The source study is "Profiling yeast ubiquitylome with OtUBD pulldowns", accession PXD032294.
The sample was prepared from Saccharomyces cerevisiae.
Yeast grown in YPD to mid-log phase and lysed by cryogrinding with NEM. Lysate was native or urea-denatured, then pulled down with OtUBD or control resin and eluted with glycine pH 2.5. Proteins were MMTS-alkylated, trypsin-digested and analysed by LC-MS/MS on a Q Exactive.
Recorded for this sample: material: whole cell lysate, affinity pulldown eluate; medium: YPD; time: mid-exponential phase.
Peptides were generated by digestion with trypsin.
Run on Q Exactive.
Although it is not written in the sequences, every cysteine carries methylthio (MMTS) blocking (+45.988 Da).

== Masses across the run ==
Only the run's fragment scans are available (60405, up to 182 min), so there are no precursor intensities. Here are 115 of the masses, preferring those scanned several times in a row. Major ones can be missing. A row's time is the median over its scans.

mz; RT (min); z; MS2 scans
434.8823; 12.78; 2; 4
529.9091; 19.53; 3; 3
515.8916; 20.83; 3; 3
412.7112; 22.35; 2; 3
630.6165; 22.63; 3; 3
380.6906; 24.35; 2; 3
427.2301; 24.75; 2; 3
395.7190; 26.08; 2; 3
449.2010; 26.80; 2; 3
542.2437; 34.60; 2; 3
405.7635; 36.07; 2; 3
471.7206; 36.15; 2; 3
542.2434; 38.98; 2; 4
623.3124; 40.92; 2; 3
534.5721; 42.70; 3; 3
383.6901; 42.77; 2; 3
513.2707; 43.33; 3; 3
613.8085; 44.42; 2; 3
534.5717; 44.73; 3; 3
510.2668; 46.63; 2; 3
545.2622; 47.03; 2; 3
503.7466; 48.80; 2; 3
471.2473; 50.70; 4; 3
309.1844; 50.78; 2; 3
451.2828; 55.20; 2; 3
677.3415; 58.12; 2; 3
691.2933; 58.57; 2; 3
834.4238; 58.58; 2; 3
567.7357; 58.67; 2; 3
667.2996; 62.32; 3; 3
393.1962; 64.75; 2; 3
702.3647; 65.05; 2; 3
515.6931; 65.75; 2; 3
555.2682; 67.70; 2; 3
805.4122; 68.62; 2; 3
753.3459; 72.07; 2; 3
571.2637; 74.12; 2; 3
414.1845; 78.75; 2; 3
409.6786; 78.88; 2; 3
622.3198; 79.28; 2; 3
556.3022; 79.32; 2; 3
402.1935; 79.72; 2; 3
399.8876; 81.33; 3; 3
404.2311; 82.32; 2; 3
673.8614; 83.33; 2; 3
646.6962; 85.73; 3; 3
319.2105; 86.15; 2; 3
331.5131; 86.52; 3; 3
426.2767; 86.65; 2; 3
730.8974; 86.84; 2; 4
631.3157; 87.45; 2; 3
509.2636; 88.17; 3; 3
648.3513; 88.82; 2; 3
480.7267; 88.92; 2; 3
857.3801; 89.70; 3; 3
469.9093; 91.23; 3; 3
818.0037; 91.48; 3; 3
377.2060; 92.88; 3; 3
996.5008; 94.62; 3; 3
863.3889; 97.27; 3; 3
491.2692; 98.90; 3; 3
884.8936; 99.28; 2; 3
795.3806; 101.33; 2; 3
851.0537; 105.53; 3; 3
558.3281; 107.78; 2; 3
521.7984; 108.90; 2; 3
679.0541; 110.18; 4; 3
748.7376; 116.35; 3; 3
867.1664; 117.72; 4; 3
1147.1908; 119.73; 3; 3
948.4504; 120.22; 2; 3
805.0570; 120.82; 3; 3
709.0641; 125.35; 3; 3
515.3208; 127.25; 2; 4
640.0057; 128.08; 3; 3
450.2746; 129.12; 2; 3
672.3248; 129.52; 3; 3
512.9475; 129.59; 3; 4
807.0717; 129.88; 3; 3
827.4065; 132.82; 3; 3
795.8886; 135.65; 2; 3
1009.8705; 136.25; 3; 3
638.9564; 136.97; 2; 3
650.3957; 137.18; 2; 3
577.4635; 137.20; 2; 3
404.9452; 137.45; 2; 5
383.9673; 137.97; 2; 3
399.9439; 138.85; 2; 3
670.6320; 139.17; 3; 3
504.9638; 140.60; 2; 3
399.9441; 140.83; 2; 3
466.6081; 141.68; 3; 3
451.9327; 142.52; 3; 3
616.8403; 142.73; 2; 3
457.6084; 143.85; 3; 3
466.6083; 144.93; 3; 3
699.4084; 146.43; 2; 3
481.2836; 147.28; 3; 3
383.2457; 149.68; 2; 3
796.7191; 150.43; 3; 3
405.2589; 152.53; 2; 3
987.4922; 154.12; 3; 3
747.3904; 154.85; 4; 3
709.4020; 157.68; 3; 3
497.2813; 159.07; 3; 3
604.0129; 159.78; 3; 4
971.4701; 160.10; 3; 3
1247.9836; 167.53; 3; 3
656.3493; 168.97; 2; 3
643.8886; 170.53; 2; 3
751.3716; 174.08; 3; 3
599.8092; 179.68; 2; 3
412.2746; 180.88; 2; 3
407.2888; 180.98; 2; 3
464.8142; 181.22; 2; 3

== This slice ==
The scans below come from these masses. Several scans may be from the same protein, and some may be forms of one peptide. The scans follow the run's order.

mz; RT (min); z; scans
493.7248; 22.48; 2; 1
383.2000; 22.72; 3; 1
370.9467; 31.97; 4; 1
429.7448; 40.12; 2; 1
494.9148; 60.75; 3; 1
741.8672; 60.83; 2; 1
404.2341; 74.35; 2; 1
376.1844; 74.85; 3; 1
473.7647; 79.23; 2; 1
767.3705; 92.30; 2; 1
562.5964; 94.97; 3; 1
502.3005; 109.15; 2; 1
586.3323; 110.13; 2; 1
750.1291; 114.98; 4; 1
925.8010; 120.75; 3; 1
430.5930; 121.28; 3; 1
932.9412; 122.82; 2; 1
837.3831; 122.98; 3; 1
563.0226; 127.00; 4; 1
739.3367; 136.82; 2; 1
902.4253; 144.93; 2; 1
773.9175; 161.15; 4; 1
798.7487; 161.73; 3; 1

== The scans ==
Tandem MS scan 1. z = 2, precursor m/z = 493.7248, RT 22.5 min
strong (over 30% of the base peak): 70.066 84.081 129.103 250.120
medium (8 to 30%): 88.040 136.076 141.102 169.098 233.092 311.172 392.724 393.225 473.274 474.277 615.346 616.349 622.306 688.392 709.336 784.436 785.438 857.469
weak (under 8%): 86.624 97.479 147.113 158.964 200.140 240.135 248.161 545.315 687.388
What it could be:
1. NYSTGSETK (0.99)
Protein: DNA mismatch repair protein HSM3 (HSM3, P38348)
Matched peaks: 147.113 (y1) | 248.161 (y2) | 622.306 (y6) | 709.336 (y7) | 129.103 (y1-H2O) | 250.120 (a2) | 84.081 (immonium K-NH3) | 136.076 (immonium Y)

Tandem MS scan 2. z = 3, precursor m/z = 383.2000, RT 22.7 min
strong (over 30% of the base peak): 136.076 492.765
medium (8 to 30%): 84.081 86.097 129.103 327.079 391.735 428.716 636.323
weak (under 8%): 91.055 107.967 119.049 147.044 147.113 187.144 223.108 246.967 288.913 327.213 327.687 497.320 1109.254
What it could be:
1. YSDERPRPK (0.99)
Protein: Cytokinesis protein 3 (CYK3, Q07533)
Matched peaks: 147.113 (y1) | 497.320 (y4) | 327.213 (y5^2) | 391.735 (y6^2) | 492.765 (y8^2) | 129.103 (y1-H2O) | 223.108 (a2) | 84.081 (immonium K-NH3) | 136.076 (immonium Y)

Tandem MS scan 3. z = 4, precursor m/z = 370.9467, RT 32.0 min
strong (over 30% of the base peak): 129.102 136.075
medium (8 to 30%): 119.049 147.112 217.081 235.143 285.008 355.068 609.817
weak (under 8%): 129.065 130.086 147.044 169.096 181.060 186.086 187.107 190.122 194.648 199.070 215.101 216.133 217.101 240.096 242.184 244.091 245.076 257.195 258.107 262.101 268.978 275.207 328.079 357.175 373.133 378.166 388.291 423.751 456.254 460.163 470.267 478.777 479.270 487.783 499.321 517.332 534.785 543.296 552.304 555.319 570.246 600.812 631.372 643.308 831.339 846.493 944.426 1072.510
What it could be:
1. YVDEQSKNELKK (0.99)
Protein: Small ribosomal subunit protein uS9A (RPS16A, P0CX51)
Matched peaks: 147.112 (y1) | 275.207 (y2) | 388.291 (y3) | 194.648 (y3^2) | 517.332 (y4) | 631.372 (y5) | 846.493 (y7) | 423.751 (y7^2) | 487.783 (y8^2) | 552.304 (y9^2) | 609.817 (y10^2) | 378.166 (b3) | 129.102 (y1-H2O) | 130.086 (y1-NH3) | 257.195 (y2-H2O) | 499.321 (y4-H2O) | 478.777 (y8-H2O^2) | 479.270 (y8-NH3^2) | 543.296 (y9-H2O^2) | 600.812 (y10-H2O^2) | 235.143 (a2) | 187.107 (int(VD-CO)) | 215.101 (int(VD)) | 216.133 (int(SK)) | 217.081 (int(DE-CO)) | 240.096 (int(EQ-H2O)) | 242.184 (int(LK)) | 244.091 (int(NE)) | 245.076 (int(DE)) | 258.107 (int(EQ)) | 357.175 (int(NEL)) | 373.133 (int(DEQ)) | 460.163 (int(DEQS)) | 136.075 (immonium Y)

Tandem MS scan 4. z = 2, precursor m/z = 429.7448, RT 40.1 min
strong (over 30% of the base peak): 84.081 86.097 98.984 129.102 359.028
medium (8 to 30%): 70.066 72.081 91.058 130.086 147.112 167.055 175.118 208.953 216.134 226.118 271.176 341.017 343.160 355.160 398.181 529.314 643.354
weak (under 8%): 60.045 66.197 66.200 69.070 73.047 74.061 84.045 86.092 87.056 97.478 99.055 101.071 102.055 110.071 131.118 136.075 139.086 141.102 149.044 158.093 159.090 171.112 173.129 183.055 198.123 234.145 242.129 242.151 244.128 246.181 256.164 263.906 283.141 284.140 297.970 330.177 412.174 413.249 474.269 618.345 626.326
What it could be:
1. SKNPWVK (0.85)
2. none of these (0.15)
Protein: Nonsense-mediated mRNA decay protein 5 (NMD5, P46970)
Matched peaks: 147.112 (y1) | 246.181 (y2) | 529.314 (y4) | 643.354 (y5) | 216.134 (b2) | 330.177 (b3) | 129.102 (y1-H2O) | 130.086 (y1-NH3) | 626.326 (y5-NH3) | 198.123 (b2-H2O) | 60.045 (a1) | 70.066 (immonium P) | 72.081 (immonium V) | 84.081 (immonium K-NH3) | 87.056 (immonium N) | 159.090 (immonium W)

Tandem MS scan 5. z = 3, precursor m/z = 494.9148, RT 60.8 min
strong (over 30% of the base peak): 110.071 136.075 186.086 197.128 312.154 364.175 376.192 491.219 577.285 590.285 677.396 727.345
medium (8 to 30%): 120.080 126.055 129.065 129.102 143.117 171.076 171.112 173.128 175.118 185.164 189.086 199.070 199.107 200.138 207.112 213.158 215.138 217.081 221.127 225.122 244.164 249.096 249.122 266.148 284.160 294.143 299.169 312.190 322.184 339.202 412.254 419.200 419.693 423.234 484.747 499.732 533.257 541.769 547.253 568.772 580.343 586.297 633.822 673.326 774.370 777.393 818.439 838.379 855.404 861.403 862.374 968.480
What it could be:
1. ESIANLQHVDSNR (0.99)
Protein: Nonsense-mediated mRNA decay protein 5 (NMD5, P46970)
Matched peaks: 175.118 (y1) | 376.192 (y3) | 491.219 (y4) | 590.285 (y5) | 727.345 (y6) | 364.175 (y6^2) | 855.404 (y7) | 968.480 (y8) | 484.747 (y8^2) | 541.769 (y9^2) | 577.285 (y10^2) | 633.822 (y11^2) | 217.081 (b2) | 838.379 (y7-NH3) | 419.200 (y7-H2O^2) | 419.693 (y7-NH3^2) | 533.257 (y9-NH3^2) | 568.772 (y10-NH3^2) | 199.070 (b2-H2O) | 312.154 (b3-H2O) | 189.086 (a2) | 186.086 (int(AN)) | 299.169 (int(IAN)) | 412.254 (int(IANL)) | 110.071 (immonium H)

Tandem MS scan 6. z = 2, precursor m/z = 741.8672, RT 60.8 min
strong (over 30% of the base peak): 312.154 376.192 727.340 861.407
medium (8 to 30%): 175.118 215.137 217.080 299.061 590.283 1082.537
Same neutral mass as scan 5, at another charge and at about the same time. Shared peaks include scan 5's b2, y1, y3, y5 and y6.
What it could be:
1. ESIANLQHVDSNR (0.99)
Protein: Nonsense-mediated mRNA decay protein 5 (NMD5, P46970)
Matched peaks: 175.118 (y1) | 376.192 (y3) | 590.283 (y5) | 727.340 (y6) | 1082.537 (y9) | 217.080 (b2) | 312.154 (b3-H2O)

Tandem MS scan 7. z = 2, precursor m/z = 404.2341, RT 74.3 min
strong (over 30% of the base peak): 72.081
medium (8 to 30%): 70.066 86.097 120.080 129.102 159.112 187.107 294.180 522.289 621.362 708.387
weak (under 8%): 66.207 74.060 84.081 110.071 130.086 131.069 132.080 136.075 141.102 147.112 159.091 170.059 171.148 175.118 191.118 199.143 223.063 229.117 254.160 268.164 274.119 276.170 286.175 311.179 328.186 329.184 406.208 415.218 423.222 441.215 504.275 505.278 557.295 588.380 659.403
What it could be:
1. VSVVEFK (0.99)
Protein: Protein transport protein SEC13 (SEC13, Q04491)
Matched peaks: 147.112 (y1) | 294.180 (y2) | 423.222 (y3) | 522.289 (y4) | 621.362 (y5) | 311.179 (y5^2) | 708.387 (y6) | 187.107 (b2) | 286.175 (b3) | 129.102 (y1-H2O) | 130.086 (y1-NH3) | 276.170 (y2-H2O) | 504.275 (y4-H2O) | 268.164 (b3-H2O) | 159.112 (a2) | 171.148 (int(VV-CO)) | 199.143 (int(VV)) | 229.117 (int(VE)) | 328.186 (int(VVE)) | 415.218 (int(SVVE)) | 72.081 (immonium V) | 84.081 (immonium K-NH3) | 120.080 (immonium F)

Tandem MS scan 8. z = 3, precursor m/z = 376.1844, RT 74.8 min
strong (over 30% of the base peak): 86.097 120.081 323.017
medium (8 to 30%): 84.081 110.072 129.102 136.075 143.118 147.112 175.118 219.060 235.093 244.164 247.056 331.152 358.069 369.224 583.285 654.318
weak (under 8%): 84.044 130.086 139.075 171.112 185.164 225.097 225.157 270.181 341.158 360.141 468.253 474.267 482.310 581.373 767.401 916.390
What it could be:
1. IPCLADSHPK (0.99)
Protein: Phosphoenolpyruvate carboxykinase (ATP) (PCK1, P10963)
Matched peaks: 147.112 (y1) | 244.164 (y2) | 468.253 (y4) | 583.285 (y5) | 654.318 (y6) | 767.401 (y7) | 916.390 (y8) | 360.141 (b3) | 129.102 (y1-H2O) | 130.086 (y1-NH3) | 219.060 (int(PC-CO)) | 225.097 (int(SH)) | 247.056 (int(PC)) | 84.081 (immonium K-NH3) | 86.097 (immonium L/I) | 110.072 (immonium H)

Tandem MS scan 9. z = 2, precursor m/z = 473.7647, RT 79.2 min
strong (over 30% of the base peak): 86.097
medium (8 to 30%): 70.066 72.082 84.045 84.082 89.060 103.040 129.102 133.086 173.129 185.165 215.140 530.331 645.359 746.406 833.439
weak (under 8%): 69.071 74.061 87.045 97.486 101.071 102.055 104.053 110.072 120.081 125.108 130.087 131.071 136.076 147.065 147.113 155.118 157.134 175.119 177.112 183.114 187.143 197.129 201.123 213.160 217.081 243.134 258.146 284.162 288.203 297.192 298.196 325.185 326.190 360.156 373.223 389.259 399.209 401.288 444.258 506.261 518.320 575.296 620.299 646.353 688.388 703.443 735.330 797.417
What it could be:
1. LSTDELIR (0.99)
Protein: DNA mismatch repair protein HSM3 (HSM3, P38348)
Matched peaks: 175.119 (y1) | 288.203 (y2) | 401.288 (y3) | 530.331 (y4) | 645.359 (y5) | 746.406 (y6) | 833.439 (y7) | 201.123 (b2) | 183.114 (b2-H2O) | 284.162 (b3-H2O) | 173.129 (a2) | 215.140 (int(EL-CO)) | 217.081 (int(TD)) | 243.134 (int(EL)) | 74.061 (immonium T) | 84.045 (immonium E-H2O) | 86.097 (immonium L/I) | 102.055 (immonium E)

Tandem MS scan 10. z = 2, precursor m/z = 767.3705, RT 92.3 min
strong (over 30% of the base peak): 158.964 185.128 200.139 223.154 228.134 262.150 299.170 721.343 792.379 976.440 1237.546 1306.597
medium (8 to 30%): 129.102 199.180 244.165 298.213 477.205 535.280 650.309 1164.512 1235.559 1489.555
What it could be:
1. NIAAGGVSMNELDSR (0.90)
Protein: MAU2 chromatid cohesion factor homolog (SCC4, P40090)
Matched peaks: 262.150 (y2) | 1164.512 (y11) | 1235.559 (y12) | 1306.597 (y13) | 228.134 (b2) | 299.170 (b3) | 200.139 (a2) | 185.128 (int(IA))

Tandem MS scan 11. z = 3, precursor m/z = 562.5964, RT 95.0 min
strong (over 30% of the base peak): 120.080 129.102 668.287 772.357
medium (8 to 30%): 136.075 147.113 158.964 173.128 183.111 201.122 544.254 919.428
What it could be:
1. NRADSLDFVDGYDAK (0.90)
Protein: Nonsense-mediated mRNA decay protein 5 (NMD5, P46970)
Matched peaks: 147.113 (y1) | 668.287 (y6) | 772.357 (b7) | 919.428 (b8) | 129.102 (y1-H2O) | 201.122 (y2-NH3) | 120.080 (immonium F) | 136.075 (immonium Y)

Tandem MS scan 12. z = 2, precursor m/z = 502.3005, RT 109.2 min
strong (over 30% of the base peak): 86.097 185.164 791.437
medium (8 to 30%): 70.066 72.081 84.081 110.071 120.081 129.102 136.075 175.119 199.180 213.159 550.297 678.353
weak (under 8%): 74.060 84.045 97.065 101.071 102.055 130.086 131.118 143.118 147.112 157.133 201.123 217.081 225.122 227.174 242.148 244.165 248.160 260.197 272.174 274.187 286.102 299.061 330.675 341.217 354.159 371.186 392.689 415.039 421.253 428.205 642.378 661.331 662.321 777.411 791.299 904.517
What it could be:
1. VILQEFVR (0.99)
Protein: Poly(A) polymerase (PAP1, P29468)
Matched peaks: 175.119 (y1) | 274.187 (y2) | 421.253 (y3) | 550.297 (y4) | 678.353 (y5) | 791.437 (y6) | 904.517 (y7) | 213.159 (b2) | 661.331 (y5-NH3) | 330.675 (y5-H2O^2) | 185.164 (a2) | 199.180 (int(IL-CO)) | 227.174 (int(IL)) | 242.148 (int(LQ)) | 72.081 (immonium V) | 84.045 (immonium E-H2O) | 86.097 (immonium L/I) | 101.071 (immonium Q) | 102.055 (immonium E) | 120.081 (immonium F)

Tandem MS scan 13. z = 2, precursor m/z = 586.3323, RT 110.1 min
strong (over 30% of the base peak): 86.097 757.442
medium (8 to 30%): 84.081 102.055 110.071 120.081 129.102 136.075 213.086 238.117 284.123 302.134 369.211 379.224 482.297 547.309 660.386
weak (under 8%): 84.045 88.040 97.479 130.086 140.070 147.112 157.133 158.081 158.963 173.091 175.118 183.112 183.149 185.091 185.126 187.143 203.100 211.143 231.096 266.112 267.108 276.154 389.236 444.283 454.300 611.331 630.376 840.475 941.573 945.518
What it could be:
1. ETALPLSALEK (0.99)
Protein: Uncharacterized protein YGR117C (YGR117C, P53270)
Matched peaks: 147.112 (y1) | 276.154 (y2) | 389.236 (y3) | 547.309 (y5) | 660.386 (y6) | 757.442 (y7) | 379.224 (y7^2) | 941.573 (y9) | 231.096 (b2) | 302.134 (b3) | 129.102 (y1-H2O) | 130.086 (y1-NH3) | 213.086 (b2-H2O) | 284.123 (b3-H2O) | 102.055 (a1) | 203.100 (a2) | 157.133 (int(AL-CO)) | 173.091 (int(TA)) | 183.149 (int(LP-CO)) | 185.126 (int(AL)) | 211.143 (int(LP)) | 369.211 (int(PLSA)) | 482.297 (int(PLSAL)) | 84.045 (immonium E-H2O) | 84.081 (immonium K-NH3) | 86.097 (immonium L/I)

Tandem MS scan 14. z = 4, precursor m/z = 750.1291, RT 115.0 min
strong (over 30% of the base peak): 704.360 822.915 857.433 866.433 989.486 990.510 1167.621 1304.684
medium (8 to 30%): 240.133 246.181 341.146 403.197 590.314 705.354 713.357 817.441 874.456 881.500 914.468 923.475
What it could be:
1. ALEENRDLILHPQDSIYN[Deamidated]GLNTNEVK isolated at M+1 (0.90)
Protein: Cytokinesis protein 3 (CYK3, Q07533)
Matched peaks: 246.181 (y2) | 590.314 (y5) | 704.360 (y6) | 817.441 (y7) | 874.456 (y8) | 989.486 (y9) | 713.357 (b6) | 1167.621 (b10) | 1304.684 (b11) | 822.915 (b14^2) | 866.433 (b15^2) | 857.433 (y8-NH3) | 923.475 (b8-H2O) | 914.468 (b16-NH3^2) | 341.146 (int(PQD))

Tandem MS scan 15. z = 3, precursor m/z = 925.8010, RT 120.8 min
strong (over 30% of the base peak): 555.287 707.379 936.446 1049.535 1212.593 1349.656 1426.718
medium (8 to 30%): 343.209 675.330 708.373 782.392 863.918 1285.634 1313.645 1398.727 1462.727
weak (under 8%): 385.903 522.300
What it could be:
1. SVRPDQTSQTNVLHYLNDGQVTFR (0.90)
Protein: DNA-directed RNA polymerase I subunit RPA135 (RPA135, P22138)
Matched peaks: 522.300 (y4) | 707.379 (y6) | 936.446 (y8) | 1049.535 (y9) | 1212.593 (y10) | 1349.656 (y11) | 675.330 (y11^2) | 1462.727 (y12) | 343.209 (b3) | 555.287 (b5) | 1313.645 (b12) | 1426.718 (b13) | 782.392 (b14^2) | 863.918 (b15^2) | 1285.634 (a12) | 1398.727 (a13)

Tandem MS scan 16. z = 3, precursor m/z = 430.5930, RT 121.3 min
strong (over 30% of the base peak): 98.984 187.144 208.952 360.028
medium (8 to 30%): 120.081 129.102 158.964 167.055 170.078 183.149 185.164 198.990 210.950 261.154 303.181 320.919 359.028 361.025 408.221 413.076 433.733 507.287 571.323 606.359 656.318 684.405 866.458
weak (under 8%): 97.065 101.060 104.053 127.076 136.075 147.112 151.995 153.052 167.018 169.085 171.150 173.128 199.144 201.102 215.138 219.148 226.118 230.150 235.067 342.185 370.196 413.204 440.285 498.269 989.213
What it could be:
1. TKLPMIVVFNK (0.99)
Protein: GPN-loop GTPase 1 (NPA3, P47122)
Matched peaks: 147.112 (y1) | 261.154 (y2) | 408.221 (y3) | 507.287 (y4) | 606.359 (y5) | 230.150 (b2) | 440.285 (b4) | 571.323 (b5) | 684.405 (b6) | 129.102 (y1-H2O) | 342.185 (int(LPM)) | 104.053 (immonium M) | 120.081 (immonium F)

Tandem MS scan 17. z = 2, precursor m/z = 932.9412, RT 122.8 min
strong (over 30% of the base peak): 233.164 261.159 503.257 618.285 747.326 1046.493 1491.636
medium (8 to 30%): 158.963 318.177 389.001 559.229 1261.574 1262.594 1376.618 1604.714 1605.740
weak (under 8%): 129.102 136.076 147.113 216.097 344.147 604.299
What it could be:
1. IFIDDSQIWEDGQGNK (0.99)
Protein: DNA-directed RNA polymerase I subunit RPA135 (RPA135, P22138)
Matched peaks: 147.113 (y1) | 318.177 (y3) | 503.257 (y5) | 618.285 (y6) | 747.326 (y7) | 1046.493 (y9) | 1261.574 (y11) | 1376.618 (y12) | 1491.636 (y13) | 261.159 (b2) | 604.299 (b5) | 1604.714 (b14) | 129.102 (y1-H2O) | 233.164 (a2) | 216.097 (int(SQ)) | 344.147 (int(IDD))

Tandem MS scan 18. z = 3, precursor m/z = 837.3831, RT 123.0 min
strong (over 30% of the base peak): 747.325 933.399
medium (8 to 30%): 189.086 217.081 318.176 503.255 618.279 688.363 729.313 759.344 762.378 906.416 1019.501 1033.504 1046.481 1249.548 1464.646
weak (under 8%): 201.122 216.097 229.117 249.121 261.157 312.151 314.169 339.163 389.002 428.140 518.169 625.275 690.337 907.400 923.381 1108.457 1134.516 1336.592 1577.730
Compared with scan 17, this peptide measures about 645.26 Da heavier. Recurring here: that scan's y3, y5, y6, y7 and y9. Moved by the same mass: that scan's b2 to 906.416 (b8 here), b5 to 1249.548 (b11 here).
What it could be:
1. SEDGEKIFIDDSQIWEDGQGNK (0.99)
Protein: DNA-directed RNA polymerase I subunit RPA135 (RPA135, P22138)
Matched peaks: 261.157 (y2) | 318.176 (y3) | 503.255 (y5) | 618.279 (y6) | 747.325 (y7) | 933.399 (y8) | 1046.481 (y9) | 217.081 (b2) | 518.169 (b5) | 759.344 (b7) | 906.416 (b8) | 1019.501 (b9) | 1134.516 (b10) | 1249.548 (b11) | 625.275 (b11^2) | 1336.592 (b12) | 1464.646 (b13) | 1577.730 (b14) | 729.313 (y7-H2O) | 189.086 (a2) | 201.122 (int(ID-CO)) | 216.097 (int(SQ)) | 229.117 (int(ID))

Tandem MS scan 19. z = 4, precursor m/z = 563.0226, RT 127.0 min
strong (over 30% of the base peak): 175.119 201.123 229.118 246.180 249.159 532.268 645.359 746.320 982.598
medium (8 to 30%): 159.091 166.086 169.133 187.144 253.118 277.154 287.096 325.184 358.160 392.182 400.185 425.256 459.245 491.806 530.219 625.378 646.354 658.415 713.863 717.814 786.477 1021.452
What it could be:
1. ALCHTSDREIFDGIIGNDVK (0.90)
Protein: DNA-directed RNA polymerase I subunit RPA135 (RPA135, P22138)
Matched peaks: 246.180 (y2) | 532.268 (y5) | 645.359 (y6) | 530.219 (b9^2) | 717.814 (b12^2) | 746.320 (b13^2) | 287.096 (int(GND)) | 400.185 (int(IGND))

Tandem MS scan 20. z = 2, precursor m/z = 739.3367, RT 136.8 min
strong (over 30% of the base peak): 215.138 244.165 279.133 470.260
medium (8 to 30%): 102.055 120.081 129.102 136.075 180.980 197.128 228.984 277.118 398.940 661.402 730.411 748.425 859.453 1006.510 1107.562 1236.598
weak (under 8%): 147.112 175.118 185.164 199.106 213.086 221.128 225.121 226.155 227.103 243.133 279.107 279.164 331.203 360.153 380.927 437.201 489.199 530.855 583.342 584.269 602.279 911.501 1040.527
What it could be: no reliable match

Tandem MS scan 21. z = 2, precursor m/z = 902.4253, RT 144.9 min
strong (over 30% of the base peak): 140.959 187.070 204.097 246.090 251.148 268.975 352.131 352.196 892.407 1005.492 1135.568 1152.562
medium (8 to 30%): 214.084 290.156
What it could be:
1. HLTPADQELFM[Oxidation]GIMNA (0.60)
2. HLTPADQELFMGIM[Oxidation]NA (0.30)
Protein: Nonsense-mediated mRNA decay protein 5 (NMD5, P46970)
Matched peaks for the first candidate: 204.097 (y2) | 251.148 (b2) | 352.196 (b3) | 892.407 (b8) | 1005.492 (b9) | 1152.562 (b10) | 187.070 (y2-NH3) | 246.090 (int(MN)) | 352.131 (int(FM[Oxidation]G))

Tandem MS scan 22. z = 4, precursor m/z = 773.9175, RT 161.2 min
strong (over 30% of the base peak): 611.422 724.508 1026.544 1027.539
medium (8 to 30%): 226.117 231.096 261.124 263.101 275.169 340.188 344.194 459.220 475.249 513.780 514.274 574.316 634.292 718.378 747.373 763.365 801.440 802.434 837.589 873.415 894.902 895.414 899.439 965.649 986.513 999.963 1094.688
What it could be:
1. NKDSLVSNPHEIYGSM[Oxidation]PLEQLIPIILR (0.60)
2. none of these (0.40)
Protein: Mediator of RNA polymerase II transcription subunit 17 (SRB4, P32569), if the peptide is right
Matched peaks: 611.422 (y5) | 724.508 (y6) | 837.589 (y7) | 965.649 (y8) | 1094.688 (y9) | 226.117 (b2-NH3) | 340.188 (int(PLE))

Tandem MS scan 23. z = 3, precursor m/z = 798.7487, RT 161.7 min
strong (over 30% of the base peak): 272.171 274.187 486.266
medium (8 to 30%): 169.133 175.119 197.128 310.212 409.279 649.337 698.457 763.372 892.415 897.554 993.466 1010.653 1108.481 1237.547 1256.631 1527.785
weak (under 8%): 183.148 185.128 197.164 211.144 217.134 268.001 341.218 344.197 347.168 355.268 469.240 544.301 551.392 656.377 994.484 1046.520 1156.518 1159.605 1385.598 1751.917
What it could be:
1. KILPVFAQLFEDTENYPDVR (0.99)
Protein: DNA mismatch repair protein HSM3 (HSM3, P38348)
Matched peaks: 175.119 (y1) | 274.187 (y2) | 486.266 (y4) | 649.337 (y5) | 763.372 (y6) | 892.415 (y7) | 993.466 (y8) | 1108.481 (y9) | 1237.547 (y10) | 355.268 (b3) | 551.392 (b5) | 698.457 (b6) | 897.554 (b8) | 1010.653 (b9) | 469.240 (y4-NH3) | 169.133 (b3-H2O^2) | 341.218 (b6-NH3^2) | 183.148 (int(LP-CO)) | 197.128 (int(PV)) | 211.144 (int(LP)) | 310.212 (int(LPV)) | 344.197 (int(PVF)) | 347.168 (int(FAQ)) | 656.377 (int(PVFAQL))

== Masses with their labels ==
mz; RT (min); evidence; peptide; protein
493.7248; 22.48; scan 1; NYSTGSETK; HSM3
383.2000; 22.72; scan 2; YSDERPRPK; CYK3
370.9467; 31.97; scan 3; YVDEQSKNELKK; RPS16A
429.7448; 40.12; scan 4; SKNPWVK; NMD5
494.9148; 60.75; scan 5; ESIANLQHVDSNR; NMD5
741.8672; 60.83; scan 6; ESIANLQHVDSNR; NMD5
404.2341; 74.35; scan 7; VSVVEFK; SEC13
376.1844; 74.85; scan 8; IPCLADSHPK; PCK1
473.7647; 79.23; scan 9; LSTDELIR; HSM3
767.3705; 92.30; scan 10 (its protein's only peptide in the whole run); NIAAGGVSMNELDSR; SCC4 (rests on one peptide)
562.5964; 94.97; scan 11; NRADSLDFVDGYDAK; NMD5
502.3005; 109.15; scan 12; VILQEFVR; PAP1
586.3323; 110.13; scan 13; ETALPLSALEK; YGR117C
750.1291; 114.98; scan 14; ALEENRDLILHPQDSIYN[Deamidated]GLNTNEVK isolated at M+1; CYK3
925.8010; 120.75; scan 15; SVRPDQTSQTNVLHYLNDGQVTFR; RPA135
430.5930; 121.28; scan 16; TKLPMIVVFNK; NPA3
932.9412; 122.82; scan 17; IFIDDSQIWEDGQGNK; RPA135
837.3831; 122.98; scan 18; SEDGEKIFIDDSQIWEDGQGNK; RPA135
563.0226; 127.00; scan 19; ALCHTSDREIFDGIIGNDVK; RPA135
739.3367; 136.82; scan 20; no label; -
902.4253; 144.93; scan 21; HLTPADQELFM[Oxidation]GIMNA (site uncertain); NMD5
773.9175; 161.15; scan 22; NKDSLVSNPHEIYGSM[Oxidation]PLEQLIPIILR (uncertain); SRB4, if the peptide is right
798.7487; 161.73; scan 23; KILPVFAQLFEDTENYPDVR; HSM3

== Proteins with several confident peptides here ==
- Scans 1, 9 and 23: 3 peptides of DNA mismatch repair protein HSM3 (HSM3, P38348). These scans cover residues 163-170, 262-281 and 467-475 of its 480 residues.
- Scans 2 and 14: 2 peptides of Cytokinesis protein 3 (CYK3, Q07533). These scans cover residues 104-112 and 404-429 of its 885 residues.
- Scans 4, 5, 6, 11 and 21: 4 peptides of Nonsense-mediated mRNA decay protein 5 (NMD5, P46970). These scans cover residues 266-272, 973-987, 1014-1026 and 1033-1048 of its 1048 residues.
- Scans 15, 17, 18 and 19: 4 peptides of DNA-directed RNA polymerase I subunit RPA135 (RPA135, P22138). These scans cover residues 238-261, 279-298 and 1145-1166 of its 1203 residues.